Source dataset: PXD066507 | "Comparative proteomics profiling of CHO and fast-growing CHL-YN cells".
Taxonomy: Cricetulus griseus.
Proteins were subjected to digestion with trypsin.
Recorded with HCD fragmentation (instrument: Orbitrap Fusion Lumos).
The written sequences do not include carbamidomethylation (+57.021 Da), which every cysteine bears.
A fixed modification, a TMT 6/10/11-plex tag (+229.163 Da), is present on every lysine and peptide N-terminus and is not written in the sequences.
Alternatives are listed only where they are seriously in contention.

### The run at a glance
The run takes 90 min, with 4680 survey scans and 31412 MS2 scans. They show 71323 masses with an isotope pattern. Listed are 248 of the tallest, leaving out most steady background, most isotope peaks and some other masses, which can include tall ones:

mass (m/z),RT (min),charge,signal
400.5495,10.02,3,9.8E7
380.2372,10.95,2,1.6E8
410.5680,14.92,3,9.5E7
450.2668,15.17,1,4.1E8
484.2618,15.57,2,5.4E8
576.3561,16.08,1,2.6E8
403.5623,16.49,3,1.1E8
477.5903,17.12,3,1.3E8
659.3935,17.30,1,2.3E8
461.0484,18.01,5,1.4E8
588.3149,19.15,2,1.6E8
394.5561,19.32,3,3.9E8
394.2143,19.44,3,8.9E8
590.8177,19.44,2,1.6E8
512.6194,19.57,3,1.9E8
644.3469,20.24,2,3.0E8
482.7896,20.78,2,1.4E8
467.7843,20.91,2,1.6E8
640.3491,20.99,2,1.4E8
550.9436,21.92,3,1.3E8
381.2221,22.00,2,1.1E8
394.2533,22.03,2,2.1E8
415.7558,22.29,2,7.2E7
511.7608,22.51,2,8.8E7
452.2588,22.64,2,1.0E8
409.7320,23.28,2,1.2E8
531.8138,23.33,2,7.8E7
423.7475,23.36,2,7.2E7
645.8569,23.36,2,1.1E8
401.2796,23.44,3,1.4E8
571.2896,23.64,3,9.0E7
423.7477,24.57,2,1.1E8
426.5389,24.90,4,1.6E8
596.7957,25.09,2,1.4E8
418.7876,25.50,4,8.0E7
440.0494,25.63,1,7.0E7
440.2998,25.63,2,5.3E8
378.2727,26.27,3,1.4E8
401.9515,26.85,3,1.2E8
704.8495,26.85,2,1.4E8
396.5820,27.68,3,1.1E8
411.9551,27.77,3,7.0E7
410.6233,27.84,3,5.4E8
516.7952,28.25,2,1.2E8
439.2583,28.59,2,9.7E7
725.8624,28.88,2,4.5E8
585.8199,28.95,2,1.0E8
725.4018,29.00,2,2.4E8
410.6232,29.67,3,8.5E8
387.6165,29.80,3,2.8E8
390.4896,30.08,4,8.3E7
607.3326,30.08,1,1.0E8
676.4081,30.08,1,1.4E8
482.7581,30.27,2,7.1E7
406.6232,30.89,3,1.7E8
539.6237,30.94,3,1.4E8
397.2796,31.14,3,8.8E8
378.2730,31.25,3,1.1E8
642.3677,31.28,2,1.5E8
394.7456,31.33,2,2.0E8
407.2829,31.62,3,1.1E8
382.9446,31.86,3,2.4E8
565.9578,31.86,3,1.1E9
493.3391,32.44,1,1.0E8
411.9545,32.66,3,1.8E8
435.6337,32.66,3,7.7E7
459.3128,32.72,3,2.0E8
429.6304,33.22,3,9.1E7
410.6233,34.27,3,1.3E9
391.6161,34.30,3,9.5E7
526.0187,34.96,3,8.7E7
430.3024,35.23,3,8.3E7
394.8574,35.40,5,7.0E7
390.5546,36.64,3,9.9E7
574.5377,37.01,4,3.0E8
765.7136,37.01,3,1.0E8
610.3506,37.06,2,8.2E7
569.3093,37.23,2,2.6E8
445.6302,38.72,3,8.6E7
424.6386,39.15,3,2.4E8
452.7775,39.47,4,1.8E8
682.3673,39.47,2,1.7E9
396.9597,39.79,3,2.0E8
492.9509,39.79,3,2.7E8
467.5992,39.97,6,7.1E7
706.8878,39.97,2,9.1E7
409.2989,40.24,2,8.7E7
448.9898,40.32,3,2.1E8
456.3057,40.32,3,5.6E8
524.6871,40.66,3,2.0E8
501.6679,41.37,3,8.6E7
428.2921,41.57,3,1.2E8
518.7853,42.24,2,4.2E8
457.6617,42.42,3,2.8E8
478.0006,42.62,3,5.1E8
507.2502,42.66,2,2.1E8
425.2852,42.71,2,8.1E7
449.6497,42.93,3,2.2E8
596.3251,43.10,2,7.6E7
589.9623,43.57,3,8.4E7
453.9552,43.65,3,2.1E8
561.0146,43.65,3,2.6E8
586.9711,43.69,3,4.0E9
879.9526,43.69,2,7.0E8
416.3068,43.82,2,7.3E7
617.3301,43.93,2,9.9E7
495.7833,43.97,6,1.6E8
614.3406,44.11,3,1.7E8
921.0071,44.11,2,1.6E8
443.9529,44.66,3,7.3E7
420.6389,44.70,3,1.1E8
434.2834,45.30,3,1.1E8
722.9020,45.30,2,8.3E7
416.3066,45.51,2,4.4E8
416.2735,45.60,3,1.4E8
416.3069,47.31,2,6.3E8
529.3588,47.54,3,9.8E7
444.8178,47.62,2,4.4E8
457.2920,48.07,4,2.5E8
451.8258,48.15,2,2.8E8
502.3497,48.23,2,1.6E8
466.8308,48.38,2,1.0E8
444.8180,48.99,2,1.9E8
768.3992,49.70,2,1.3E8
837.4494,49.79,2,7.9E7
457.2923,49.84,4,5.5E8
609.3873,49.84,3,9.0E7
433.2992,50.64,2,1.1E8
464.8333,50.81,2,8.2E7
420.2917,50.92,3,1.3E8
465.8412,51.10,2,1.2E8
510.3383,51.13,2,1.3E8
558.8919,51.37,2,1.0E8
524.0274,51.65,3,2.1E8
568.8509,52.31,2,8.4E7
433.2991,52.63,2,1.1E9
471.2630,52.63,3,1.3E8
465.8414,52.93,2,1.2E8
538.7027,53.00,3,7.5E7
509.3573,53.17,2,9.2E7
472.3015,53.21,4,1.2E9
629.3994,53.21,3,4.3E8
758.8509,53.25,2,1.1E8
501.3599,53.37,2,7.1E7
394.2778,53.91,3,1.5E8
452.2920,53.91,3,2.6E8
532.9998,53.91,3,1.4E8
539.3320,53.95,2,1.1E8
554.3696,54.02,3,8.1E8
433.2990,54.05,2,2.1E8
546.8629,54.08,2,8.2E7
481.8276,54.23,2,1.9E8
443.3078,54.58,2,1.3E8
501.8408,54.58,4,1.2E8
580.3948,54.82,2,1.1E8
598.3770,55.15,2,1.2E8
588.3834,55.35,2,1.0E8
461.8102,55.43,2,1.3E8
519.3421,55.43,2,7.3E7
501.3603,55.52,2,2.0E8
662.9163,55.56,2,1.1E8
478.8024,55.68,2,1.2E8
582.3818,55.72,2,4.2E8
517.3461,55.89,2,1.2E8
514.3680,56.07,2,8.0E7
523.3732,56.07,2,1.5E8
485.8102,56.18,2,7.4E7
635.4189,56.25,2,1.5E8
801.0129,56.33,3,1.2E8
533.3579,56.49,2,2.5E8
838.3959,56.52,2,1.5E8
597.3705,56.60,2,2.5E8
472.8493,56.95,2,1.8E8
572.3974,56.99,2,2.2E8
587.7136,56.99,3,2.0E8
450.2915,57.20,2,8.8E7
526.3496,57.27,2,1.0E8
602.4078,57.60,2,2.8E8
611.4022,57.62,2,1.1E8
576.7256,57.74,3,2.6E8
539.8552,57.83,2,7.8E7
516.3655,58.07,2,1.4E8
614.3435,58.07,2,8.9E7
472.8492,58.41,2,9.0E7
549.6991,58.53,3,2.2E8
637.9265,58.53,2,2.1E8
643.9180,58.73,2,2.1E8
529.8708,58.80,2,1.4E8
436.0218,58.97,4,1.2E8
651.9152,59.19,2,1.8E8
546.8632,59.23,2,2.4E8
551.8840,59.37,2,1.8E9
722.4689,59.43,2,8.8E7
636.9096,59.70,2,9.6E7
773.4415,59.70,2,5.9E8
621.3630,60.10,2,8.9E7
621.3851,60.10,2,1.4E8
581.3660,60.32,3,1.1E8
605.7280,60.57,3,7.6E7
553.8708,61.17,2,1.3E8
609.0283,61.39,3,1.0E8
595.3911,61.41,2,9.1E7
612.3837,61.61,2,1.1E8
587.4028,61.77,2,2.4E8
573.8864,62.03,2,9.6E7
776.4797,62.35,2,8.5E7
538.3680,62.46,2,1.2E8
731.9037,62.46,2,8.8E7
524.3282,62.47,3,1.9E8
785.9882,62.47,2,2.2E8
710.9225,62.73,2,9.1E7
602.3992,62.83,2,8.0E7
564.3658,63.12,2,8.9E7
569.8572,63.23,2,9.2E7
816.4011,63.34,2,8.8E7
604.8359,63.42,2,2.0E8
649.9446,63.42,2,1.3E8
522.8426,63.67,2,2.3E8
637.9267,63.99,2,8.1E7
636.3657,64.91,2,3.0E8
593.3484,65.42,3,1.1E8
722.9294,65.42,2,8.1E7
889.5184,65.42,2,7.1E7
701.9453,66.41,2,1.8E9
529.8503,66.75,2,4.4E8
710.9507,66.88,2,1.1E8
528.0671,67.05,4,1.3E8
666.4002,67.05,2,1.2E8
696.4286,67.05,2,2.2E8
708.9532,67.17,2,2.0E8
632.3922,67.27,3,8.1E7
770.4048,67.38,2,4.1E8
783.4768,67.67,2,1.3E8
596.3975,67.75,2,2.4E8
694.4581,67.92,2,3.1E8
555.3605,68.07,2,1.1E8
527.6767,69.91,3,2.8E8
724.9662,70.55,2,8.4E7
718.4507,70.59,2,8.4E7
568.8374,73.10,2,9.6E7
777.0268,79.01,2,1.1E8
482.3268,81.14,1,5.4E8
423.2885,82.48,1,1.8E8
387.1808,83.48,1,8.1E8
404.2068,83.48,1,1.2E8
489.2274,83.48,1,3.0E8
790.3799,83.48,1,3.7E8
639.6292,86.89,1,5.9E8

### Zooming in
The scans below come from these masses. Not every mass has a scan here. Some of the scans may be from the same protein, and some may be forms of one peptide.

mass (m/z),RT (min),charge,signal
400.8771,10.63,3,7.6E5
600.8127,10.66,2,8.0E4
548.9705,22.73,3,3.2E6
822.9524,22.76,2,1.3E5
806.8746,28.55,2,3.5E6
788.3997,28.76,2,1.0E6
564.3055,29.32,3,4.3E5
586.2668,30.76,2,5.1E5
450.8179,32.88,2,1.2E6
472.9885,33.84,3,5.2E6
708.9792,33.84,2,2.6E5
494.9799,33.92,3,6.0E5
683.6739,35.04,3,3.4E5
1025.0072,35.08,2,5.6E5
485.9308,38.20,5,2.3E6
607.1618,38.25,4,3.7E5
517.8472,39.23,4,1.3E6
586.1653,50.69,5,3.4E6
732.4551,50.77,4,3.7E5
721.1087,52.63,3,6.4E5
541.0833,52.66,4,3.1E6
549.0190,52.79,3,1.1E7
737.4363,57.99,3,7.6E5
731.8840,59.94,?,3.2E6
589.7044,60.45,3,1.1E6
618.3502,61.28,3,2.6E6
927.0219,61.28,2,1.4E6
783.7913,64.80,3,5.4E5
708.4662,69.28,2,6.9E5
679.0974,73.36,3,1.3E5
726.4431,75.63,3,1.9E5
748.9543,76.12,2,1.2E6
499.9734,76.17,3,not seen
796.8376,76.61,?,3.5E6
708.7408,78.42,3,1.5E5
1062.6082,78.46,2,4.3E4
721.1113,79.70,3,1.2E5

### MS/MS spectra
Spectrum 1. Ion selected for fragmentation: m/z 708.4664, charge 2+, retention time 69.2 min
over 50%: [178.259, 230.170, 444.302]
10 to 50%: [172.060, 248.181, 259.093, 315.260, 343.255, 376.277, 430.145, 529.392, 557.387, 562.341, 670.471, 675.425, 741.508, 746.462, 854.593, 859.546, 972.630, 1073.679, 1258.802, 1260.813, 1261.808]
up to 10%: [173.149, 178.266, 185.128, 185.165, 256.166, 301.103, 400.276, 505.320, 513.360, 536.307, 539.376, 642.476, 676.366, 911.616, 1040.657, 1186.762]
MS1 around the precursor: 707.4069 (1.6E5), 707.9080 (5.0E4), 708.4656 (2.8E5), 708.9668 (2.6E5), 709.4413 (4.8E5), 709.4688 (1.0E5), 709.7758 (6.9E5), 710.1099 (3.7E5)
Peptide call: LTILALGEK (99%)
From: Protein dopey-2 (I79_015758, G3HXN0)
Interpreted peaks:
| m/z | ion |
|---|---|
| 376.277 | y1 |
| 505.320 | y2 |
| 562.341 | y3 |
| 675.425 | y4 |
| 746.462 | y5 |
| 859.546 | y6 |
| 972.630 | y7 |
| 1073.679 | y8 |
| 343.255 | b1 |
| 444.302 | b2 |
| 557.387 | b3 |
| 670.471 | b4 |
| 741.508 | b5 |
| 854.593 | b6 |
| 911.616 | b7 |
| 1040.657 | b8 |
| 539.376 | b3-H2O |
| 315.260 | a1 |
| 529.392 | a3 |
| 642.476 | a4 |
| 185.128 | int. LA |
| 230.170 | tag ion |

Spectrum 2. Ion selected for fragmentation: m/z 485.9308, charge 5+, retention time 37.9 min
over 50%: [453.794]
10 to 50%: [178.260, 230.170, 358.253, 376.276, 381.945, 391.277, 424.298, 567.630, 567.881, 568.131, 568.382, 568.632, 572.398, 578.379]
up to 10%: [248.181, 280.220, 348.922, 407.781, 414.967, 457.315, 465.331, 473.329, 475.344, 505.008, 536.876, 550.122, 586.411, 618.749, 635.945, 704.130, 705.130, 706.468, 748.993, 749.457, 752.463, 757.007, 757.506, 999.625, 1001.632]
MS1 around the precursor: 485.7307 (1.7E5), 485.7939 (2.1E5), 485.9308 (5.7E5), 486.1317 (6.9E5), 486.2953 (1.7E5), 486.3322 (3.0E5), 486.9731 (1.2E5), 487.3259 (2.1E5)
Peptide call: KKQVVPEKPVK (99%)
From: Activated RNA polymerase II transcriptional coactivator p15 (Sub1, A0A8C2LFM7)
Interpreted peaks:
| m/z | ion |
|---|---|
| 376.276 | y1 |
| 475.344 | y2 |
| 572.398 | y3 |
| 465.331 | y4++ |
| 578.379 | y6++ |
| 536.876 | b3++ |
| 358.253 | b3+++ |
| 586.411 | b4++ |
| 391.277 | b4+++ |
| 635.945 | b5++ |
| 424.298 | b5+++ |
| 748.993 | b7++ |
| 618.749 | b8+++ |
| 230.170 | tag ion |

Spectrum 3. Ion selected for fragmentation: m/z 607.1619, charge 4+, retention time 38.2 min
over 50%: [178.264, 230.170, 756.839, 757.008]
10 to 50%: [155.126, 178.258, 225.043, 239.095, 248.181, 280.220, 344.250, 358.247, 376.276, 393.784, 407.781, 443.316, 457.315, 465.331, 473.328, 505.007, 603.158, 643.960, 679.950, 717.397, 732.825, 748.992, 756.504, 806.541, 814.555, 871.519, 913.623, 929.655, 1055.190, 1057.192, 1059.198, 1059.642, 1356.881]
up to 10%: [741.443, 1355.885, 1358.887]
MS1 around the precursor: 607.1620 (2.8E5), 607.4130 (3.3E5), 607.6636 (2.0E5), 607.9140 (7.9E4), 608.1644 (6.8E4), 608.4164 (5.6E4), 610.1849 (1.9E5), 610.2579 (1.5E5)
Peptide call: KQVVPEKPVKK (99%)
From: Activated RNA polymerase II transcriptional coactivator p15 (Sub1, A0A8C2LFM7)
Interpreted peaks:
| m/z | ion |
|---|---|
| 376.276 | y1 |
| 929.655 | y4 |
| 465.331 | y4++ |
| 643.960 | y5++ |
| 757.008 | y7++ |
| 505.007 | y7+++ |
| 806.541 | y8++ |
| 358.247 | b2++ |
| 814.555 | b3 |
| 407.781 | b3++ |
| 913.623 | b4 |
| 457.315 | b4++ |
| 748.992 | b7++ |
| 230.170 | tag ion |

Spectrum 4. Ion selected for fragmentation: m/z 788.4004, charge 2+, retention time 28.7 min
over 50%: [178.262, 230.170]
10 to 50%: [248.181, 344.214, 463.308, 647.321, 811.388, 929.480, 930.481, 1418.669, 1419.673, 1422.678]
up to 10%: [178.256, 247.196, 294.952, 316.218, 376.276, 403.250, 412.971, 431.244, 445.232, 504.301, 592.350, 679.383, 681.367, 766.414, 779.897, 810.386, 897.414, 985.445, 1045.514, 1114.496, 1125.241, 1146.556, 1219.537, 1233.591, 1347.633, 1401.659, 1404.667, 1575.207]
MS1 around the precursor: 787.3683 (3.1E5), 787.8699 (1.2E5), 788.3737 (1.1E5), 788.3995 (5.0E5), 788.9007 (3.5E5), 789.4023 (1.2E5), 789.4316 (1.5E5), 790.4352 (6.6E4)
Peptide call: NSTDYSSESK (99%)
From: Transducin-like enhancer protein 4 (H671_3g8820, A0A061IAW4)
Interpreted peaks:
| m/z | ion |
|---|---|
| 376.276 | y1 |
| 463.308 | y2 |
| 592.350 | y3 |
| 679.383 | y4 |
| 766.414 | y5 |
| 929.480 | y6 |
| 344.214 | b1 |
| 431.244 | b2 |
| 647.321 | b4 |
| 810.386 | b5 |
| 897.414 | b6 |
| 316.218 | a1 |
| 403.250 | a2 |
| 504.301 | a3 |
| 230.170 | tag ion |

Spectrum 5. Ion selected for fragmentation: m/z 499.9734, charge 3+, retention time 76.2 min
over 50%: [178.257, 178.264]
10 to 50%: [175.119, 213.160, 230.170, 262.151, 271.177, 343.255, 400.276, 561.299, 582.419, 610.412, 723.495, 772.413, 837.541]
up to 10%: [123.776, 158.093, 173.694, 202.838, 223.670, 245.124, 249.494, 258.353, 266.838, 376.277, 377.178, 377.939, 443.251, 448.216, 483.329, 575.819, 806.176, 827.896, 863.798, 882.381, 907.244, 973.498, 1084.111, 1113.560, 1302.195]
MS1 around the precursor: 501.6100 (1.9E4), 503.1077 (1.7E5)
Peptide call: LGPLLNVLADSR isolated at M+1 (99%)
From: Mannosyl-oligosaccharide glucosidase (Mogs, A0A9J7K0I4)
Interpreted peaks:
| m/z | ion |
|---|---|
| 175.119 | y1 |
| 262.151 | y2 |
| 377.178 | y3 |
| 448.216 | y4 |
| 561.299 | y5 |
| 343.255 | b1 |
| 400.276 | b2 |
| 610.412 | b4 |
| 723.495 | b5 |
| 837.541 | b6 |
| 158.093 | y1-NH3 |
| 245.124 | y2-NH3 |
| 582.419 | a4 |
| 230.170 | tag ion |

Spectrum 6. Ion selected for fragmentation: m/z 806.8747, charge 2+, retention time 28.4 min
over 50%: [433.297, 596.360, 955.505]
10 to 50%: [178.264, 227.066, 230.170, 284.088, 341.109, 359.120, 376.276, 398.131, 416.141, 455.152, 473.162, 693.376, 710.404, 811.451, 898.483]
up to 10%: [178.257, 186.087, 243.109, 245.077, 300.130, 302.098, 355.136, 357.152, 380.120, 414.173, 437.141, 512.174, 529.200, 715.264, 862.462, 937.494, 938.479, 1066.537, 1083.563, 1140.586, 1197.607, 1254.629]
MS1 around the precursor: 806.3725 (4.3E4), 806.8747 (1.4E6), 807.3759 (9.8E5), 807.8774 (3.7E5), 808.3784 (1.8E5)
Peptide call: no reliable match

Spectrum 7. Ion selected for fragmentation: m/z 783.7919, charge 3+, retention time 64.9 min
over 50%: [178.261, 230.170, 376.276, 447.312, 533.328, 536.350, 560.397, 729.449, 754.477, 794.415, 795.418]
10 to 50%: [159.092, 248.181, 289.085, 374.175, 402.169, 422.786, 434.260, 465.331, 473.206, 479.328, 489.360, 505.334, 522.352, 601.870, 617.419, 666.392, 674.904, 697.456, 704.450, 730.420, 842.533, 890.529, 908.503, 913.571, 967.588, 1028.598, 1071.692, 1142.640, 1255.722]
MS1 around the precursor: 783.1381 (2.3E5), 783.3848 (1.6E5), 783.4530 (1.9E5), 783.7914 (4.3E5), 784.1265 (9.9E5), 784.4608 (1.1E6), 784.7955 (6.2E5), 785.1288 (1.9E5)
Peptide call: KGISLNMEQWSQLK (99%)
From: Activated RNA polymerase II transcriptional coactivator p15 (Sub1, A0A8C2LFM7)
Interpreted peaks:
| m/z | ion |
|---|---|
| 376.276 | y1 |
| 489.360 | y2 |
| 617.419 | y3 |
| 704.450 | y4 |
| 890.529 | y5 |
| 422.786 | b4++ |
| 479.328 | b5++ |
| 1071.692 | b6 |
| 536.350 | b6++ |
| 601.870 | b7++ |
| 666.392 | b8++ |
| 730.420 | b9++ |
| 159.092 | imm. W |
| 230.170 | tag ion |
Further peaks fit a co-eluting peptide: FGVPVIADGGIQNVGHIAK [z=3] - b2 434.260, y2 447.312, b3 533.328, y3 560.397, y4 697.456, b5 729.449, y5 754.477, b6 842.533, b7 913.571, y7 967.588, b8 1028.598, b10 1142.640, b11 1255.722

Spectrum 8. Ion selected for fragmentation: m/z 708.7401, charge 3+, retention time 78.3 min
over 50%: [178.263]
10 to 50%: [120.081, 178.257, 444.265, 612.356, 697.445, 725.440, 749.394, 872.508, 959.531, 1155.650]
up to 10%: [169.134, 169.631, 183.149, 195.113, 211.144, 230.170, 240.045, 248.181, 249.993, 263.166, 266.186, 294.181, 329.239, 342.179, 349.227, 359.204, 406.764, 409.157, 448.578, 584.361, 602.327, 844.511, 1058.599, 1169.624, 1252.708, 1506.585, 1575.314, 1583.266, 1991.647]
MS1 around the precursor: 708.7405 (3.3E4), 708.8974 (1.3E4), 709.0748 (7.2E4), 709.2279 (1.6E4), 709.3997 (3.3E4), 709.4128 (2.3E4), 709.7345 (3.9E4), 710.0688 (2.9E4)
Peptide call: VDPALFPPVPLFSGVPSR (99%)
From: Mannosyl-oligosaccharide glucosidase (Mogs, A0A9J7K0I4)
Interpreted peaks:
| m/z | ion |
|---|---|
| 359.204 | y3 |
| 602.327 | y6 |
| 749.394 | y7 |
| 959.531 | y9 |
| 1058.599 | y10 |
| 1155.650 | y11 |
| 1252.708 | y12 |
| 329.239 | b1 |
| 444.265 | b2 |
| 612.356 | b4 |
| 725.440 | b5 |
| 872.508 | b6 |
| 342.179 | y3-NH3 |
| 584.361 | a4 |
| 697.445 | a5 |
| 844.511 | a6 |
| 183.149 | int. PL-CO |
| 195.113 | int. PP |
| 211.144 | int. PL |
| 294.181 | int. PPV |
| 120.081 | imm. F |
| 230.170 | tag ion |

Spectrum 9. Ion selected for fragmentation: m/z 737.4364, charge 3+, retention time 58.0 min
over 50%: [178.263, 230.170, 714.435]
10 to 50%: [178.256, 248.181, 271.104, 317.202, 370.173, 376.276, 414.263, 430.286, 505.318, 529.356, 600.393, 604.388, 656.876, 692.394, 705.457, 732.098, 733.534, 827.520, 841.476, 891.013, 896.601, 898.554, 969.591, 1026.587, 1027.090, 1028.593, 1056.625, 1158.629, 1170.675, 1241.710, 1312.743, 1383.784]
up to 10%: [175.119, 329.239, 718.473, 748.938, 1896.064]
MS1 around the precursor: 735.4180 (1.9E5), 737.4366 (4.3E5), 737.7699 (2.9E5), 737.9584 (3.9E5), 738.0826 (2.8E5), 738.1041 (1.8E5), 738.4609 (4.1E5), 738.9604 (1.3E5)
Peptide call: SLVANLAAANCYKK (99%)
From: Adenosine kinase (ADK, P55262)
Interpreted peaks:
| m/z | ion |
|---|---|
| 376.276 | y1 |
| 733.534 | y2 |
| 896.601 | y3 |
| 1056.625 | y4 |
| 1170.675 | y5 |
| 1241.710 | y6 |
| 1312.743 | y7 |
| 656.876 | y7++ |
| 1383.784 | y8 |
| 692.394 | y8++ |
| 748.938 | y9++ |
| 841.476 | y11++ |
| 891.013 | y12++ |
| 317.202 | b1 |
| 430.286 | b2 |
| 529.356 | b3 |
| 600.393 | b4 |
| 714.435 | b5 |
| 827.520 | b6 |
| 898.554 | b7 |
| 969.591 | b8 |
| 230.170 | tag ion |

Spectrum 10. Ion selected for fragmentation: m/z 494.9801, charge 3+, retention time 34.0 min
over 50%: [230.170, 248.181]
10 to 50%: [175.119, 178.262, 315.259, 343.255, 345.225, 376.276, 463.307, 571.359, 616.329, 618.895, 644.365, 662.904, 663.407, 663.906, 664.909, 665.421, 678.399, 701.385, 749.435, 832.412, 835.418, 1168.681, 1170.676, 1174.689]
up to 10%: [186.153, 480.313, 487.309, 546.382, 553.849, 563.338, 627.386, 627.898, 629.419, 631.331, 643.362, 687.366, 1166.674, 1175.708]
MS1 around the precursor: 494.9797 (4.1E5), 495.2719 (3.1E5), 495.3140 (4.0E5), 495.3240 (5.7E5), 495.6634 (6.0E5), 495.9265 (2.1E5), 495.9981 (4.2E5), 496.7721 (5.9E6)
Peptide call: FKASQSK (90%)
From: Small ribosomal subunit protein mS27 (Mrps27, G3HIT8)
Interpreted peaks:
| m/z | ion |
|---|---|
| 376.276 | y1 |
| 463.307 | y2 |
| 678.399 | y4 |
| 749.435 | y5 |
| 553.849 | y6++ |
| 230.170 | tag ion |

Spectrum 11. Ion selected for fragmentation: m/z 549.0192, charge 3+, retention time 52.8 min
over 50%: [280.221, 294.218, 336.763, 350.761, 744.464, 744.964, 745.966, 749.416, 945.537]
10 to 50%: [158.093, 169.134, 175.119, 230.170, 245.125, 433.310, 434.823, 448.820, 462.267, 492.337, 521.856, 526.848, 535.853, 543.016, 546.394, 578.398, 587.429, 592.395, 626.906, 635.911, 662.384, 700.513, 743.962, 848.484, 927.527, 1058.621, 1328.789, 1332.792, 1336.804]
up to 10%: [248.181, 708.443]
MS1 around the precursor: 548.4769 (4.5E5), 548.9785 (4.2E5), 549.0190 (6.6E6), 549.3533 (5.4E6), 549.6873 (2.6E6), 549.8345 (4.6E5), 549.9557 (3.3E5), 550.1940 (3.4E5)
Peptide call: KLPVSSLSISR (99%)
From: Small ribosomal subunit protein mS27 (Mrps27, G3HIT8)
Interpreted peaks:
| m/z | ion |
|---|---|
| 175.119 | y1 |
| 462.267 | y4 |
| 662.384 | y6 |
| 749.416 | y7 |
| 848.484 | y8 |
| 945.537 | y9 |
| 1058.621 | y10 |
| 587.429 | b1 |
| 294.218 | b1++ |
| 700.513 | b2 |
| 350.761 | b2++ |
| 448.820 | b4++ |
| 492.337 | b5++ |
| 535.853 | b6++ |
| 592.395 | b7++ |
| 635.911 | b8++ |
| 158.093 | y1-NH3 |
| 245.125 | y2-NH3 |
| 927.527 | y9-H2O |
| 526.848 | b6-H2O++ |
| 626.906 | b8-H2O++ |
| 543.016 | precursor-H2O+++ |
| 230.170 | tag ion |

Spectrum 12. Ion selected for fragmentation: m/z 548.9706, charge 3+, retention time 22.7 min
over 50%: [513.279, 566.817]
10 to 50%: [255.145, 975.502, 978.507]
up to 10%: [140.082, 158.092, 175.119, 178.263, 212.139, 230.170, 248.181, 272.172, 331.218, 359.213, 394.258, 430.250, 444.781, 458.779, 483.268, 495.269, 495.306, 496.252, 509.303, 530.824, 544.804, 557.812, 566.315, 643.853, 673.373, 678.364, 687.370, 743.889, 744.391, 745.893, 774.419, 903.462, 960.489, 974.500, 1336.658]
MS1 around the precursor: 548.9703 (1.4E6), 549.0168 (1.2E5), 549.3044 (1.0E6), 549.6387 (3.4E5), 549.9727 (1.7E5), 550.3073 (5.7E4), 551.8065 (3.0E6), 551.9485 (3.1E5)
Peptide call: EAKETDPGSPR (99%)
From: Vigilin (Hdlbp, G3H4V0)
Interpreted peaks:
| m/z | ion |
|---|---|
| 175.119 | y1 |
| 272.172 | y2 |
| 513.279 | y5 |
| 359.213 | b1 |
| 430.250 | b2 |
| 394.258 | b3++ |
| 458.779 | b4++ |
| 509.303 | b5++ |
| 566.817 | b6++ |
| 643.853 | b8++ |
| 687.370 | b9++ |
| 158.092 | y1-NH3 |
| 255.145 | y2-NH3 |
| 495.269 | y5-H2O |
| 496.252 | y5-NH3 |
| 557.812 | b6-H2O++ |
| 678.364 | b9-H2O++ |
| 331.218 | a1 |
| 230.170 | tag ion |

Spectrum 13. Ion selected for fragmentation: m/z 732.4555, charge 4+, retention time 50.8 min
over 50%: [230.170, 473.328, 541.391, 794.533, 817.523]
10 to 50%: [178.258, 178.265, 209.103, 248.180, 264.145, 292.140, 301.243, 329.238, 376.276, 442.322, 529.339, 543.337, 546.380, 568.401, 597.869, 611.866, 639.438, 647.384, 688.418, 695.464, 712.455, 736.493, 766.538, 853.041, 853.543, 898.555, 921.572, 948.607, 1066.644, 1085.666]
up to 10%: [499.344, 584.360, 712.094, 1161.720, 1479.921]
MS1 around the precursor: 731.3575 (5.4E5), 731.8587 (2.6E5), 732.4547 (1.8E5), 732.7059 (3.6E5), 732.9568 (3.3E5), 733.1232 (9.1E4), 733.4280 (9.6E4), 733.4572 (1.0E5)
Peptide call: VLVPGVPGHHAPIKPAPLSQPK (99%)
From: WD repeat-containing protein 43 (Wdr43, A0A8C2QNL9)
Interpreted peaks:
| m/z | ion |
|---|---|
| 376.276 | y1 |
| 473.328 | y2 |
| 688.418 | y4 |
| 898.555 | y6 |
| 1066.644 | y8 |
| 712.455 | y9++ |
| 817.523 | y11++ |
| 853.041 | y12++ |
| 921.572 | y13++ |
| 329.238 | b1 |
| 442.322 | b2 |
| 541.391 | b3 |
| 695.464 | b5 |
| 794.533 | b6 |
| 948.607 | b8 |
| 1085.666 | b9 |
| 543.337 | b9++ |
| 611.866 | b10++ |
| 647.384 | b11++ |
| 584.360 | y3-NH3 |
| 301.243 | a1 |
| 766.538 | a6 |
| 209.103 | int. HA |
| 292.140 | int. PGH |
| 568.401 | int. PIK |
| 639.438 | int. APIK |
| 736.493 | int. PIKPA |
| 230.170 | tag ion |
| 853.543 | y12++ 13C |

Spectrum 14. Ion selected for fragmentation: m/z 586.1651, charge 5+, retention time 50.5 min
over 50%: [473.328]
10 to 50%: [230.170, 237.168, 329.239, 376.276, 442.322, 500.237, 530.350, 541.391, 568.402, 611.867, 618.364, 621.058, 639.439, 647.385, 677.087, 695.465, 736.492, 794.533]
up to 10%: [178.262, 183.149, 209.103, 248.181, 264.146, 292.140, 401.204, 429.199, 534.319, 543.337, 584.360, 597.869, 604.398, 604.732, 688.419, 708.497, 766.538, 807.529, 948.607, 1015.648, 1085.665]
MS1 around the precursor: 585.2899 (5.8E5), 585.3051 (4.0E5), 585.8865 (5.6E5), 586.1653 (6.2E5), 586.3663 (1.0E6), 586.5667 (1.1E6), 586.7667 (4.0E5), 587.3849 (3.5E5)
Same neutral mass as scan 13, in a different charge state and at about the same time. Recurring here: that scan's b8, b9, b9++, b10++, b11++, y1, y2 and y4.
Peptide call: VLVPGVPGHHAPIKPAPLSQPK (99%)
From: WD repeat-containing protein 43 (Wdr43, A0A8C2QNL9)
Interpreted peaks:
| m/z | ion |
|---|---|
| 376.276 | y1 |
| 473.328 | y2 |
| 237.168 | y2++ |
| 688.419 | y4 |
| 329.239 | b1 |
| 442.322 | b2 |
| 541.391 | b3 |
| 695.465 | b5 |
| 794.533 | b6 |
| 948.607 | b8 |
| 1085.665 | b9 |
| 543.337 | b9++ |
| 611.867 | b10++ |
| 647.385 | b11++ |
| 621.058 | b14+++ |
| 677.087 | b16+++ |
| 584.360 | y3-NH3 |
| 766.538 | a6 |
| 209.103 | int. HA |
| 292.140 | int. PGH |
| 429.199 | int. PGHH |
| 500.237 | int. PGHHA |
| 568.402 | int. PIK |
| 639.439 | int. APIK |
| 736.492 | int. PIKPA |
| 230.170 | tag ion |

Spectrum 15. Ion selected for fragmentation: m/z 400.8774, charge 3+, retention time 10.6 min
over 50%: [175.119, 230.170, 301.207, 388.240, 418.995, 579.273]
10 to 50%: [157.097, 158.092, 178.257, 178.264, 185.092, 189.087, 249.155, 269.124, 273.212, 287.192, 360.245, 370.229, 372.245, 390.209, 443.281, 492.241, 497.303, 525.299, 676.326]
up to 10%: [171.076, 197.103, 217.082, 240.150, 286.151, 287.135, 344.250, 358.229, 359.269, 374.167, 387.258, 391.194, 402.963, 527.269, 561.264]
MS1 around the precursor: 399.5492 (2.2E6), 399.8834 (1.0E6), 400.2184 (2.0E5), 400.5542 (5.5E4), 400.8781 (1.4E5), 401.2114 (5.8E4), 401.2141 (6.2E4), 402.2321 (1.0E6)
Peptide call: ASHPSTSER (99%)
From: Mannosyl-oligosaccharide glucosidase (Mogs, A0A9J7K0I4)
Interpreted peaks:
| m/z | ion |
|---|---|
| 175.119 | y1 |
| 391.194 | y3 |
| 492.241 | y4 |
| 579.273 | y5 |
| 676.326 | y6 |
| 301.207 | b1 |
| 388.240 | b2 |
| 525.299 | b3 |
| 158.092 | y1-NH3 |
| 286.151 | y2-H2O |
| 287.135 | y2-NH3 |
| 374.167 | y3-NH3 |
| 561.264 | y5-H2O |
| 370.229 | b2-H2O |
| 273.212 | a1 |
| 360.245 | a2 |
| 497.303 | a3 |
| 157.097 | int. PS-CO |
| 171.076 | int. ST-H2O |
| 185.092 | int. PS |
| 189.087 | int. ST |
| 217.082 | int. SE |
| 230.170 | tag ion |

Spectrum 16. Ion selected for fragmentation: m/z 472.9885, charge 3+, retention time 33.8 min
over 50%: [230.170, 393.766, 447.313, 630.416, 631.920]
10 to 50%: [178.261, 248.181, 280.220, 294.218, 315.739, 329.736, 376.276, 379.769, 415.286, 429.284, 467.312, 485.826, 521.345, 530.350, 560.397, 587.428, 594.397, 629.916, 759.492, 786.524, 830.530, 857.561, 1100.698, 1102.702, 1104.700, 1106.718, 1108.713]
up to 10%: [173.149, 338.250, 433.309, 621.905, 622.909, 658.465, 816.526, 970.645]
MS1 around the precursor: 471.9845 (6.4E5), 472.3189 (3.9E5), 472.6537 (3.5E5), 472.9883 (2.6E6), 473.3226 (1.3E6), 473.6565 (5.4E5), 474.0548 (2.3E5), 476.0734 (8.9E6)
Peptide call: KAQALAK (99%)
From: Adenosine kinase (ADK, P55262)
Interpreted peaks:
| m/z | ion |
|---|---|
| 376.276 | y1 |
| 447.313 | y2 |
| 560.397 | y3 |
| 759.492 | y5 |
| 830.530 | y6 |
| 587.428 | b1 |
| 294.218 | b1++ |
| 658.465 | b2 |
| 329.736 | b2++ |
| 786.524 | b3 |
| 393.766 | b3++ |
| 857.561 | b4 |
| 429.284 | b4++ |
| 970.645 | b5 |
| 485.826 | b5++ |
| 521.345 | b6++ |
| 467.312 | precursor-NH3+++ |
| 230.170 | tag ion |

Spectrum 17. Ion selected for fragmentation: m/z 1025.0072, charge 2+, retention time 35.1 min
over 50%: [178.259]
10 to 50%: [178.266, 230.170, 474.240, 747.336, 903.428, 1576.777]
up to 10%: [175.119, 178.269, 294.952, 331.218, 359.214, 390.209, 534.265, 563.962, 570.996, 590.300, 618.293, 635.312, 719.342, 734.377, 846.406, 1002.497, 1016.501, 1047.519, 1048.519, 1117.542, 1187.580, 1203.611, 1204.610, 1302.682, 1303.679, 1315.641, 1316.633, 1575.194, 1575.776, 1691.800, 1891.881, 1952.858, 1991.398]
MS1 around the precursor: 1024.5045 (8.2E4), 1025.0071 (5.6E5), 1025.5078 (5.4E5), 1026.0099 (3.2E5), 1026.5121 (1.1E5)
Peptide call: EDGSEVGVGGAQVTGSNTR (99%)
From: Cullin-3 (Cul3, A0A8C2MSD2)
Interpreted peaks:
| m/z | ion |
|---|---|
| 175.119 | y1 |
| 390.209 | y3 |
| 534.265 | y5 |
| 635.312 | y6 |
| 734.377 | y7 |
| 1047.519 | y11 |
| 1203.611 | y13 |
| 1302.682 | y14 |
| 1575.776 | y17 |
| 359.214 | b1 |
| 474.240 | b2 |
| 618.293 | b4 |
| 747.336 | b5 |
| 846.406 | b6 |
| 903.428 | b7 |
| 1002.497 | b8 |
| 1187.580 | b11 |
| 1315.641 | b12 |
| 331.218 | a1 |
| 590.300 | a4 |
| 719.342 | a5 |
| 1016.501 | precursor-NH3++ |
| 230.170 | tag ion |
| 1048.519 | y11 13C |

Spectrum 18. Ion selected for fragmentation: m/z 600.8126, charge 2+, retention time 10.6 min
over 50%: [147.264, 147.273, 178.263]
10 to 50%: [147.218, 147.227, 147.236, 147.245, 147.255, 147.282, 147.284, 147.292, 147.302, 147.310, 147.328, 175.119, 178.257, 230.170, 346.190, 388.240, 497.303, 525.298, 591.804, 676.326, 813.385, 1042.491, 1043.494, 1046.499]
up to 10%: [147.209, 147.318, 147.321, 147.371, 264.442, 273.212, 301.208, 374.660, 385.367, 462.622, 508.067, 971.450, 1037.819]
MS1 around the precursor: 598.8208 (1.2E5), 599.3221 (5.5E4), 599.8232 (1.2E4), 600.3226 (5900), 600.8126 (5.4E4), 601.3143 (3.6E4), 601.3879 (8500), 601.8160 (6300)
Same neutral mass as scan 15, in a different charge state and at about the same time. Shared peaks include scan 15's b1, b2, b3, y1 and y6.
Peptide call: ASHPSTSER (95%)
From: Mannosyl-oligosaccharide glucosidase (Mogs, A0A9J7K0I4)
Interpreted peaks:
| m/z | ion |
|---|---|
| 175.119 | y1 |
| 676.326 | y6 |
| 813.385 | y7 |
| 301.208 | b1 |
| 388.240 | b2 |
| 525.298 | b3 |
| 346.190 | b5-H2O++ |
| 273.212 | a1 |
| 497.303 | a3 |
| 591.804 | precursor-H2O++ |
| 230.170 | tag ion |

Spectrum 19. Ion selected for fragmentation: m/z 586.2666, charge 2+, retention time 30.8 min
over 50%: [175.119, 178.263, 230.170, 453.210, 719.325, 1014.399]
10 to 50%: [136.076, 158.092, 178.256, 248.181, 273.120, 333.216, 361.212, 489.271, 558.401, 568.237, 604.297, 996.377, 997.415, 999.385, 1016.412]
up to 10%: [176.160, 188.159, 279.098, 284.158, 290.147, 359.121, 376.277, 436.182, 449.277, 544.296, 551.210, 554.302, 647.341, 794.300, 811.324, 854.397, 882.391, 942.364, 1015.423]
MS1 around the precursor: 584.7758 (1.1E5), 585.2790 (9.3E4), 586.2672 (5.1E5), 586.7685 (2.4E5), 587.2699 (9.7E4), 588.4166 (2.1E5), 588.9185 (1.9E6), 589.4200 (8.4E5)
Peptide call: MQDDYDR (99%)
From: Interferon-activable protein 204 isoform X2 (LOC100758550, A0A9J7G2X0)
Interpreted peaks:
| m/z | ion |
|---|---|
| 175.119 | y1 |
| 290.147 | y2 |
| 453.210 | y3 |
| 568.237 | y4 |
| 811.324 | y6 |
| 361.212 | b1 |
| 489.271 | b2 |
| 604.297 | b3 |
| 719.325 | b4 |
| 882.391 | b5 |
| 997.415 | b6 |
| 158.092 | y1-NH3 |
| 273.120 | y2-NH3 |
| 436.182 | y3-NH3 |
| 551.210 | y4-NH3 |
| 794.300 | y6-NH3 |
| 333.216 | a1 |
| 854.397 | a5 |
| 279.098 | int. DY |
| 359.121 | int. QDD |
| 136.076 | imm. Y |
| 230.170 | tag ion |

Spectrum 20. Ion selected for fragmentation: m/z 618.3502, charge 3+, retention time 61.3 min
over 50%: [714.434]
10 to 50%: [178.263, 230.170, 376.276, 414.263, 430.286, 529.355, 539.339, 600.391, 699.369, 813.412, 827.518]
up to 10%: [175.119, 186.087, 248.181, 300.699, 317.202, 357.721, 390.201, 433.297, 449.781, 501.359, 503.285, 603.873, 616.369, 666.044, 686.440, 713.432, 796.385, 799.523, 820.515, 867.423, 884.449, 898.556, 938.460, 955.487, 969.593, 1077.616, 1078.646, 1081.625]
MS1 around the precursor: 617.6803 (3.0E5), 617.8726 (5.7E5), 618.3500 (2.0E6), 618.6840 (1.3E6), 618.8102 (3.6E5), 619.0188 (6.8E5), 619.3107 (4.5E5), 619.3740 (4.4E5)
Compared with scan 9, this peptide measures about 357.26 Da lighter. Shared peaks include that scan's b2, b3, b4, b5, b6, b7, b8 and y1. Moved by the same mass: that scan's y3 to 539.339 (y2 here), y4 to 699.369 (y3 here), y5 to 813.412 (y4 here), y6 to 884.449 (y5 here), y7 to 955.487 (y6 here).
Peptide call: SLVANLAAANCYK (99%)
From: Adenosine kinase (ADK, P55262)
Interpreted peaks:
| m/z | ion |
|---|---|
| 376.276 | y1 |
| 539.339 | y2 |
| 699.369 | y3 |
| 813.412 | y4 |
| 884.449 | y5 |
| 955.487 | y6 |
| 317.202 | b1 |
| 430.286 | b2 |
| 529.355 | b3 |
| 600.391 | b4 |
| 714.434 | b5 |
| 827.518 | b6 |
| 898.556 | b7 |
| 969.593 | b8 |
| 796.385 | y4-NH3 |
| 867.423 | y5-NH3 |
| 938.460 | y6-NH3 |
| 501.359 | a3 |
| 686.440 | a5 |
| 799.523 | a6 |
| 186.087 | int. AN |
| 230.170 | tag ion |

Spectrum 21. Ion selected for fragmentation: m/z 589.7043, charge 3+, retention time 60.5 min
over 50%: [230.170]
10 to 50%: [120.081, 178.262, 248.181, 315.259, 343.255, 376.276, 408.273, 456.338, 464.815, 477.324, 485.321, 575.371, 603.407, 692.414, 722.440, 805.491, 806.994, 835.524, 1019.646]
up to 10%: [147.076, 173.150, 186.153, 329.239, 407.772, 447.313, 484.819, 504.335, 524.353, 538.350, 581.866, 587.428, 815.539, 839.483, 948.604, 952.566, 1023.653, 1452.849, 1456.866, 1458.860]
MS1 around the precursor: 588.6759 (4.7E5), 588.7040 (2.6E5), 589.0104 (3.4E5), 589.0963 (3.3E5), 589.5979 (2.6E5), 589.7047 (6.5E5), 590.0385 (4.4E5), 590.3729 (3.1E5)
Peptide call: IKDLFSQTK (99%)
From: Interferon-activable protein 204 isoform X2 (LOC100758550, A0A9J7G2X0)
Interpreted peaks:
| m/z | ion |
|---|---|
| 376.276 | y1 |
| 477.324 | y2 |
| 692.414 | y4 |
| 839.483 | y5 |
| 952.566 | y6 |
| 343.255 | b1 |
| 815.539 | b3 |
| 408.273 | b3++ |
| 464.815 | b4++ |
| 538.350 | b5++ |
| 581.866 | b6++ |
| 315.259 | a1 |
| 120.081 | imm. F |
| 230.170 | tag ion |

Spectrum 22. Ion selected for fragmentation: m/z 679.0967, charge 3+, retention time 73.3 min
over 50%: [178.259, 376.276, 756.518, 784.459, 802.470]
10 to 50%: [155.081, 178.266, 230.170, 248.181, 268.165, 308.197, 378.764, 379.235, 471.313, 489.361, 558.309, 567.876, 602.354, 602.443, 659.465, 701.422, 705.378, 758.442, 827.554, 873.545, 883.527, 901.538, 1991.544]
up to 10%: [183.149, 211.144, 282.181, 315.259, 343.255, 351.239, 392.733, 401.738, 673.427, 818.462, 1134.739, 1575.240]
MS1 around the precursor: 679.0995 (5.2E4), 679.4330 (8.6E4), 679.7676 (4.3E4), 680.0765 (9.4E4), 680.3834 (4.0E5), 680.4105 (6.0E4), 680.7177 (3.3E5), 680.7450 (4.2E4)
Peptide call: LQMVTVPPIAPGILK (99%)
From: Protein dopey-2 (I79_015758, G3HXN0)
Interpreted peaks:
| m/z | ion |
|---|---|
| 376.276 | y1 |
| 489.361 | y2 |
| 602.443 | y3 |
| 659.465 | y4 |
| 756.518 | y5 |
| 378.764 | y5++ |
| 827.554 | y6 |
| 1134.739 | y9 |
| 567.876 | y9++ |
| 343.255 | b1 |
| 471.313 | b2 |
| 602.354 | b3 |
| 701.422 | b4 |
| 802.470 | b5 |
| 901.538 | b6 |
| 784.459 | b5-H2O |
| 883.527 | b6-H2O |
| 315.259 | a1 |
| 873.545 | a6 |
| 673.427 | precursor-NH3+++ |
| 155.081 | int. PG |
| 183.149 | int. PI-CO |
| 211.144 | int. PI |
| 268.165 | int. PGI |
| 282.181 | int. PIA |
| 308.197 | int. PPI |
| 379.235 | int. PPIA |
| 230.170 | tag ion |

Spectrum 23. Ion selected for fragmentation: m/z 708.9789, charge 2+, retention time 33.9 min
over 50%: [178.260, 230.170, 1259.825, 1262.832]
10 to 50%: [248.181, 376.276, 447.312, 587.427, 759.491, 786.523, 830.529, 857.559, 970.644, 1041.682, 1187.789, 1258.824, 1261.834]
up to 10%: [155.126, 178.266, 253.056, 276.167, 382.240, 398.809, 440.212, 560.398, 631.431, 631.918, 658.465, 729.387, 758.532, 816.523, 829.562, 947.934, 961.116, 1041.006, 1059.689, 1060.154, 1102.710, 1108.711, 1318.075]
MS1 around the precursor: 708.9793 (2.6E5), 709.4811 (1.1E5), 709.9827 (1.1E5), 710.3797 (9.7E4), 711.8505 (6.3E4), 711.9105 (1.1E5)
Same neutral mass as scan 16, in a different charge state and at about the same time. Shared peaks include that scan's b3, b4, b5, y1, y2, y3, y5 and y6.
Peptide call: KAQALAK (99%)
From: Adenosine kinase (ADK, P55262)
Interpreted peaks:
| m/z | ion |
|---|---|
| 376.276 | y1 |
| 447.312 | y2 |
| 560.398 | y3 |
| 631.431 | y4 |
| 759.491 | y5 |
| 830.529 | y6 |
| 587.427 | b1 |
| 658.465 | b2 |
| 786.523 | b3 |
| 857.559 | b4 |
| 970.644 | b5 |
| 1041.682 | b6 |
| 758.532 | a3 |
| 829.562 | a4 |
| 230.170 | tag ion |

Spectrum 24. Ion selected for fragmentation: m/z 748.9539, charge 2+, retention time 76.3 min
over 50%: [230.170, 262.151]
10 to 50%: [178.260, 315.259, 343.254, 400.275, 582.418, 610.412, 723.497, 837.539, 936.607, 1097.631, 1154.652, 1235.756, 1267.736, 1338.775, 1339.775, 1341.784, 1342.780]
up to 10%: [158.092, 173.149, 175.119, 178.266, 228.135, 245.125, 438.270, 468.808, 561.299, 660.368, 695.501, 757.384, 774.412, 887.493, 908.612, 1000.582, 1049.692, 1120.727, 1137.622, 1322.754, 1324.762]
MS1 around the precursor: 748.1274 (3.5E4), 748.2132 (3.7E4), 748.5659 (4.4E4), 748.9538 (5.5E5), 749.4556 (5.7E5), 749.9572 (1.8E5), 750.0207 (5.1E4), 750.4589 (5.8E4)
Peptide call: LGPLLNVLADSR (99%)
From: Mannosyl-oligosaccharide glucosidase (Mogs, A0A9J7K0I4)
Interpreted peaks:
| m/z | ion |
|---|---|
| 175.119 | y1 |
| 262.151 | y2 |
| 561.299 | y5 |
| 660.368 | y6 |
| 774.412 | y7 |
| 887.493 | y8 |
| 1000.582 | y9 |
| 1097.631 | y10 |
| 1154.652 | y11 |
| 343.254 | b1 |
| 400.275 | b2 |
| 610.412 | b4 |
| 723.497 | b5 |
| 837.539 | b6 |
| 936.607 | b7 |
| 1049.692 | b8 |
| 1120.727 | b9 |
| 1235.756 | b10 |
| 158.092 | y1-NH3 |
| 245.125 | y2-NH3 |
| 757.384 | y7-NH3 |
| 1137.622 | y11-NH3 |
| 315.259 | a1 |
| 582.418 | a4 |
| 695.501 | a5 |
| 908.612 | a7 |
| 228.135 | int. LN |
| 438.270 | int. PLLN |
| 230.170 | tag ion |

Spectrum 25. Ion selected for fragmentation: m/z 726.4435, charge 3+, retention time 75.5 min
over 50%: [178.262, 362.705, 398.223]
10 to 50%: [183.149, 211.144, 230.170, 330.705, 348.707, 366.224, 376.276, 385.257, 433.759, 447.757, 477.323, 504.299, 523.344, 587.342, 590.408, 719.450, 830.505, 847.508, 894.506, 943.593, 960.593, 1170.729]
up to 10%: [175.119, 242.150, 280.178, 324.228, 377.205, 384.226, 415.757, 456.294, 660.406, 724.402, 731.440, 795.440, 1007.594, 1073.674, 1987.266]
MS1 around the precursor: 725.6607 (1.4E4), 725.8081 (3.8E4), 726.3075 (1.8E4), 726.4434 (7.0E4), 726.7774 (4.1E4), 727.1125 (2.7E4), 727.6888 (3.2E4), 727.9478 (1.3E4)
Peptide call: M(+15.99)PLHAVIPLLQELTK (99%)
From: WD repeat-containing protein 43 (Wdr43, A0A8C2QNL9)
Interpreted peaks:
| m/z | ion |
|---|---|
| 376.276 | y1 |
| 477.323 | y2 |
| 590.408 | y3 |
| 719.450 | y4 |
| 847.508 | y5 |
| 960.593 | y6 |
| 1073.674 | y7 |
| 1170.729 | y8 |
| 377.205 | b1 |
| 587.342 | b3 |
| 724.402 | b4 |
| 362.705 | b4++ |
| 795.440 | b5 |
| 398.223 | b5++ |
| 894.506 | b6 |
| 447.757 | b6++ |
| 1007.594 | b7 |
| 504.299 | b7++ |
| 523.344 | b3-CH4SO |
| 660.406 | b4-CH4SO |
| 731.440 | b5-CH4SO |
| 830.505 | b6-CH4SO |
| 943.593 | b7-CH4SO |
| 183.149 | int. PL-CO |
| 211.144 | int. PL |
| 242.150 | int. LQ |
| 324.228 | int. IPL |
| 230.170 | tag ion |

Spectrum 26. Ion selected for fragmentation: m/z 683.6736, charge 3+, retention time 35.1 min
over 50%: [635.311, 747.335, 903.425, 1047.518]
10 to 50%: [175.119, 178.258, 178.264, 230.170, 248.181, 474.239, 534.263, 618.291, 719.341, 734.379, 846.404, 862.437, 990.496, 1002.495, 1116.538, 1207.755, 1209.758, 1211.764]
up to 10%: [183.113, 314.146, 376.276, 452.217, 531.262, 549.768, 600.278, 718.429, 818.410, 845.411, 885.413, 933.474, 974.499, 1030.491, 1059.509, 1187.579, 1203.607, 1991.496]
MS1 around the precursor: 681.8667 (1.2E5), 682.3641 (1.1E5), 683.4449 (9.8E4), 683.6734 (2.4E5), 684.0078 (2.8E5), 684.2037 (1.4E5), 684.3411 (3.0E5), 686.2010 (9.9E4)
Same neutral mass as scan 17, at another charge and at about the same time. Recurring here: scan 17's b8, b11, y1, y5, y6, y7, y11 and y13.
Peptide call: EDGSEVGVGGAQVTGSNTR (99%)
From: Cullin-3 (Cul3, A0A8C2MSD2)
Interpreted peaks:
| m/z | ion |
|---|---|
| 175.119 | y1 |
| 534.263 | y5 |
| 635.311 | y6 |
| 734.379 | y7 |
| 862.437 | y8 |
| 933.474 | y9 |
| 990.496 | y10 |
| 1047.518 | y11 |
| 1203.607 | y13 |
| 474.239 | b2 |
| 531.262 | b3 |
| 618.291 | b4 |
| 747.335 | b5 |
| 846.404 | b6 |
| 903.425 | b7 |
| 1002.495 | b8 |
| 1059.509 | b9 |
| 1116.538 | b10 |
| 1187.579 | b11 |
| 845.411 | y8-NH3 |
| 1030.491 | y11-NH3 |
| 600.278 | b4-H2O |
| 885.413 | b7-H2O |
| 719.341 | a5 |
| 818.410 | a6 |
| 974.499 | a8 |
| 314.146 | int. GGAQ |
| 230.170 | tag ion |

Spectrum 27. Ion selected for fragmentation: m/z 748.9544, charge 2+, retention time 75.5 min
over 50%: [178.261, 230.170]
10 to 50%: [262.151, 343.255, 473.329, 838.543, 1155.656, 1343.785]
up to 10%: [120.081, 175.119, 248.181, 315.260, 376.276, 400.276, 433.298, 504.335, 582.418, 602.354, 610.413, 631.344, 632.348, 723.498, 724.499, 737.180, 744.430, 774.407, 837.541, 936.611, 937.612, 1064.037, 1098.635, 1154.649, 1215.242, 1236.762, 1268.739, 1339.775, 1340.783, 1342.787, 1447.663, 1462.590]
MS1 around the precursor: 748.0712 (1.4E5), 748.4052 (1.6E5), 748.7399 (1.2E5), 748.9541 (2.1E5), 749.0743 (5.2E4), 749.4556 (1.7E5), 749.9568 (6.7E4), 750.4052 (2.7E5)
Same precursor as scan 24. Recurring here: that scan's b4, b5, b6, b7, y1, y2, y7 and y11.
Peptide call: LGPLLNVLADSR (99%)
From: Mannosyl-oligosaccharide glucosidase (Mogs, A0A9J7K0I4)
Interpreted peaks:
| m/z | ion |
|---|---|
| 175.119 | y1 |
| 262.151 | y2 |
| 774.407 | y7 |
| 1154.649 | y11 |
| 343.255 | b1 |
| 400.276 | b2 |
| 610.413 | b4 |
| 723.498 | b5 |
| 837.541 | b6 |
| 936.611 | b7 |
| 315.260 | a1 |
| 582.418 | a4 |
| 230.170 | tag ion |

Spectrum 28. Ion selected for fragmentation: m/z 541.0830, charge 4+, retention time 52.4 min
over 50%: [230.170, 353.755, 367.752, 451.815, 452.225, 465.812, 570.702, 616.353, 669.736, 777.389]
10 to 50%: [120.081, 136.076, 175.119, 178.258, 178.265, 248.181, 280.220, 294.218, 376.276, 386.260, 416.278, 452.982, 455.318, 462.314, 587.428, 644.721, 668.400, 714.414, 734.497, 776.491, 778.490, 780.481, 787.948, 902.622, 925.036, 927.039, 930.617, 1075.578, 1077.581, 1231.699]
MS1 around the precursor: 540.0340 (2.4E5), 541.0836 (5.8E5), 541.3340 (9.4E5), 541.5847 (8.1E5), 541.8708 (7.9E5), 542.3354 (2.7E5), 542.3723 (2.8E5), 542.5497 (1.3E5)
Peptide call: KFPVPKPIDYNR (99%)
From: Serine/threonine-protein kinase RIO2 (I79_006168, G3H742)
Interpreted peaks:
| m/z | ion |
|---|---|
| 175.119 | y1 |
| 452.225 | y3 |
| 777.389 | y6 |
| 1231.699 | y8 |
| 616.353 | y8++ |
| 714.414 | y10++ |
| 787.948 | y11++ |
| 587.428 | b1 |
| 294.218 | b1++ |
| 734.497 | b2 |
| 367.752 | b2++ |
| 416.278 | b3++ |
| 930.617 | b4 |
| 465.812 | b4++ |
| 462.314 | b6+++ |
| 570.702 | b9+++ |
| 902.622 | a4 |
| 455.318 | int. PK |
| 780.481 | int. PKPID |
| 120.081 | imm. F |
| 136.076 | imm. Y |
| 230.170 | tag ion |

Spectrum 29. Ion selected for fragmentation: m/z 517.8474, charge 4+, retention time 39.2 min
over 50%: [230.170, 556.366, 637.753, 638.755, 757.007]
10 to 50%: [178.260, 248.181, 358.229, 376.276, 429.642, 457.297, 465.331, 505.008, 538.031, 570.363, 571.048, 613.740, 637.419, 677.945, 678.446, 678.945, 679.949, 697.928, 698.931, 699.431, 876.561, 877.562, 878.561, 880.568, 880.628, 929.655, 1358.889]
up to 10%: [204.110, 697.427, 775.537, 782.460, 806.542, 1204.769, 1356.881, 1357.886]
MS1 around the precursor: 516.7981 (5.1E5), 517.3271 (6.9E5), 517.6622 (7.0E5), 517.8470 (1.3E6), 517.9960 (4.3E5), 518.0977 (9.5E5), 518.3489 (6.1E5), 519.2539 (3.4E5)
Relative to scan 3, the neutral mass is about 357.26 Da lighter. Shared peaks include scan 3's y1, y4, y4++, y7++, y7+++ and y8++. Shifted by that mass, divided by the ion's charge: that scan's b3 to 457.297 (b2 here), b4 to 556.366 (b3 here), b7++ to 570.363 (b6++ here).
Peptide call: QVVPEKPVKK (99%)
From: Activated RNA polymerase II transcriptional coactivator p15 (Sub1, A0A8C2LFM7)
Interpreted peaks:
| m/z | ion |
|---|---|
| 376.276 | y1 |
| 929.655 | y4 |
| 465.331 | y4++ |
| 429.642 | y5+++ |
| 757.007 | y7++ |
| 505.008 | y7+++ |
| 806.542 | y8++ |
| 538.031 | y8+++ |
| 571.048 | y9+++ |
| 358.229 | b1 |
| 457.297 | b2 |
| 556.366 | b3 |
| 782.460 | b5 |
| 570.363 | b6++ |
| 230.170 | tag ion |

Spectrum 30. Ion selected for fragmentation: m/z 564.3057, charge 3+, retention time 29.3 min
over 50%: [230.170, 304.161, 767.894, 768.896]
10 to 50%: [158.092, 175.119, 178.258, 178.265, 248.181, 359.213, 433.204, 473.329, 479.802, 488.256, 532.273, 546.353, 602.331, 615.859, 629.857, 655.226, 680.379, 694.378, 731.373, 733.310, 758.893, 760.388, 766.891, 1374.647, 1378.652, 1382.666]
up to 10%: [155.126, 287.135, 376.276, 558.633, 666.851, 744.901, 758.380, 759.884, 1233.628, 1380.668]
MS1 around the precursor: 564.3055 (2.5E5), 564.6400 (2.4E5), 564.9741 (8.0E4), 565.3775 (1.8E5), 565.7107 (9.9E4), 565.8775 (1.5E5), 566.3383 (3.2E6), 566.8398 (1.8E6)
Peptide call: EELKGNEEER (99%)
From: N-acetylglucosamine-1-phosphotransferase subunits alpha/beta (Gnptab, A0A8C2MUK7)
Interpreted peaks:
| m/z | ion |
|---|---|
| 175.119 | y1 |
| 304.161 | y2 |
| 433.204 | y3 |
| 733.310 | y6 |
| 602.331 | y8++ |
| 666.851 | y9++ |
| 359.213 | b1 |
| 488.256 | b2 |
| 479.802 | b4++ |
| 629.857 | b7++ |
| 694.378 | b8++ |
| 758.893 | b9++ |
| 158.092 | y1-NH3 |
| 287.135 | y2-NH3 |
| 558.633 | precursor-NH3+++ |
| 230.170 | tag ion |

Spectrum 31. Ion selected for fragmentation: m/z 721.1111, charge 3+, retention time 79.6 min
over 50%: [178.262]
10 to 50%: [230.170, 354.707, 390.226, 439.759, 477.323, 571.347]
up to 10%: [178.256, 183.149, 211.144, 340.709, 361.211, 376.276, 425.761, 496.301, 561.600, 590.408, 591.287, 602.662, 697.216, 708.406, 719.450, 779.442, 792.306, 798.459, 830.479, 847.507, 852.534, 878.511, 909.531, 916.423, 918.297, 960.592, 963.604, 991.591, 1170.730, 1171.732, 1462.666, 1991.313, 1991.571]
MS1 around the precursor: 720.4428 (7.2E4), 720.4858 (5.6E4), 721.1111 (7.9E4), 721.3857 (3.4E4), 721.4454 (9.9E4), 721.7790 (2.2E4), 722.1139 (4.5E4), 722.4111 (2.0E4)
Against scan 25, the neutral mass is about 16.00 Da lighter. The peaks in common include scan 25's y1, y2, y3, y4, y5, y6 and y8. Moved by the same mass, divided by the ion's charge: that scan's b1 to 361.211, b3 to 571.347, b4 to 708.406, b4++ to 354.707, b5 to 779.442.
Peptide call: MPLHAVIPLLQELTK (99%)
From: WD repeat-containing protein 43 (Wdr43, A0A8C2QNL9)
Interpreted peaks:
| m/z | ion |
|---|---|
| 376.276 | y1 |
| 477.323 | y2 |
| 590.408 | y3 |
| 719.450 | y4 |
| 847.507 | y5 |
| 960.592 | y6 |
| 1170.730 | y8 |
| 852.534 | y13++ |
| 361.211 | b1 |
| 571.347 | b3 |
| 708.406 | b4 |
| 354.707 | b4++ |
| 779.442 | b5 |
| 390.226 | b5++ |
| 878.511 | b6 |
| 439.759 | b6++ |
| 991.591 | b7 |
| 496.301 | b7++ |
| 830.479 | y5-NH3 |
| 963.604 | a7 |
| 183.149 | int. PL-CO |
| 211.144 | int. PL |
| 230.170 | tag ion |
| 1171.732 | y8 13C |

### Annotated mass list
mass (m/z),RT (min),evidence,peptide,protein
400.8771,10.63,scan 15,ASHPSTSER,Mogs
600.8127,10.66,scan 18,ASHPSTSER,Mogs
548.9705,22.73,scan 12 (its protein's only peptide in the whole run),EAKETDPGSPR,Hdlbp (rests on one peptide)
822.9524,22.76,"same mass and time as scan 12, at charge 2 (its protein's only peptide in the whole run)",EAKETDPGSPR,Hdlbp (rests on one peptide)
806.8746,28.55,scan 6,unknown,-
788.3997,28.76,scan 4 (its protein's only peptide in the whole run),NSTDYSSESK,Transducin-like enhancer protein 4 (A0A061IAW4) (rests on one peptide)
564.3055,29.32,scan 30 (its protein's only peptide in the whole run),EELKGNEEER,Gnptab (rests on one peptide)
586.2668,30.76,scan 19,MQDDYDR,Interferon-activable protein 204 isoform X2 (A0A9J7G2X0)
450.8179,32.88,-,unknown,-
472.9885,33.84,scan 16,KAQALAK,ADK
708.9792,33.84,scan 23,KAQALAK,ADK
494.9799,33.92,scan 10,FKASQSK,Mrps27
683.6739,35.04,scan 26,EDGSEVGVGGAQVTGSNTR,Cul3
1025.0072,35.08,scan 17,EDGSEVGVGGAQVTGSNTR,Cul3
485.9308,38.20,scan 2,KKQVVPEKPVK,Sub1
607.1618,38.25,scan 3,KQVVPEKPVKK,Sub1
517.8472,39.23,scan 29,QVVPEKPVKK,Sub1
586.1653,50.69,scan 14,VLVPGVPGHHAPIKPAPLSQPK,Wdr43
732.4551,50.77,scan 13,VLVPGVPGHHAPIKPAPLSQPK,Wdr43
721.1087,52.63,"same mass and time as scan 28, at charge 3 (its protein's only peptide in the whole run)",KFPVPKPIDYNR,Serine/threonine-protein kinase RIO2 (G3H742) (rests on one peptide)
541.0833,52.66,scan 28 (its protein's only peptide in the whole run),KFPVPKPIDYNR,Serine/threonine-protein kinase RIO2 (G3H742) (rests on one peptide)
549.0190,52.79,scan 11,KLPVSSLSISR,Mrps27
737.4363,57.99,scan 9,SLVANLAAANCYKK,ADK
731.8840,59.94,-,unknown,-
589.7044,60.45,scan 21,IKDLFSQTK,Interferon-activable protein 204 isoform X2 (A0A9J7G2X0)
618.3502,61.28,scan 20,SLVANLAAANCYK,ADK
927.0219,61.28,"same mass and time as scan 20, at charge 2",SLVANLAAANCYK,ADK
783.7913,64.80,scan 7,KGISLNMEQWSQLK,Sub1
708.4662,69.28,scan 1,LTILALGEK,Protein dopey-2 (G3HXN0)
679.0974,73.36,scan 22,LQMVTVPPIAPGILK,Protein dopey-2 (G3HXN0)
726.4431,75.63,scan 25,M(+15.99)PLHAVIPLLQELTK,Wdr43
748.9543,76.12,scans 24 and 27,LGPLLNVLADSR,Mogs
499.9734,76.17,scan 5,LGPLLNVLADSR isolated at M+1,Mogs
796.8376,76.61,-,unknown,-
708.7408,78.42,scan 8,VDPALFPPVPLFSGVPSR,Mogs
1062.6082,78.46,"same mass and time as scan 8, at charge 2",VDPALFPPVPLFSGVPSR,Mogs
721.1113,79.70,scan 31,MPLHAVIPLLQELTK,Wdr43

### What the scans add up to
- Scans 1 and 22: 2 peptides of Protein dopey-2 (I79_015758, G3HXN0). These scans cover residues 459-473 and 2313-2321 of its 2882 residues.
- Scans 2, 3, 7 and 29: 4 peptides of Activated RNA polymerase II transcriptional coactivator p15 (Sub1, A0A8C2LFM7). These scans cover residues 28-39 and 101-114 of its 127 residues.
- Scans 5, 8, 15, 18, 24 and 27: 3 peptides of Mannosyl-oligosaccharide glucosidase (Mogs, A0A9J7K0I4). These scans cover residues 421-438, 585-593 and 706-717 of its 834 residues.
- Scans 9, 16, 20 and 23: 3 peptides of Adenosine kinase (ADK, P55262). These scans cover residues 149-162 and 263-269 of its 361 residues.
- Scans 10 and 11: 2 peptides of Small ribosomal subunit protein mS27 (Mrps27, G3HIT8). These scans cover residues 64-74 and 335-341 of its 415 residues.
- Scans 13, 14, 25 and 31: 2 peptides of WD repeat-containing protein 43 (Wdr43, A0A8C2QNL9). These scans cover residues 402-423 and 497-511 of its 679 residues.
- Scans 19 and 21: 2 peptides of Interferon-activable protein 204 isoform X2 (LOC100758550, A0A9J7G2X0). These scans cover residues 38-44 and 496-504 of its 590 residues.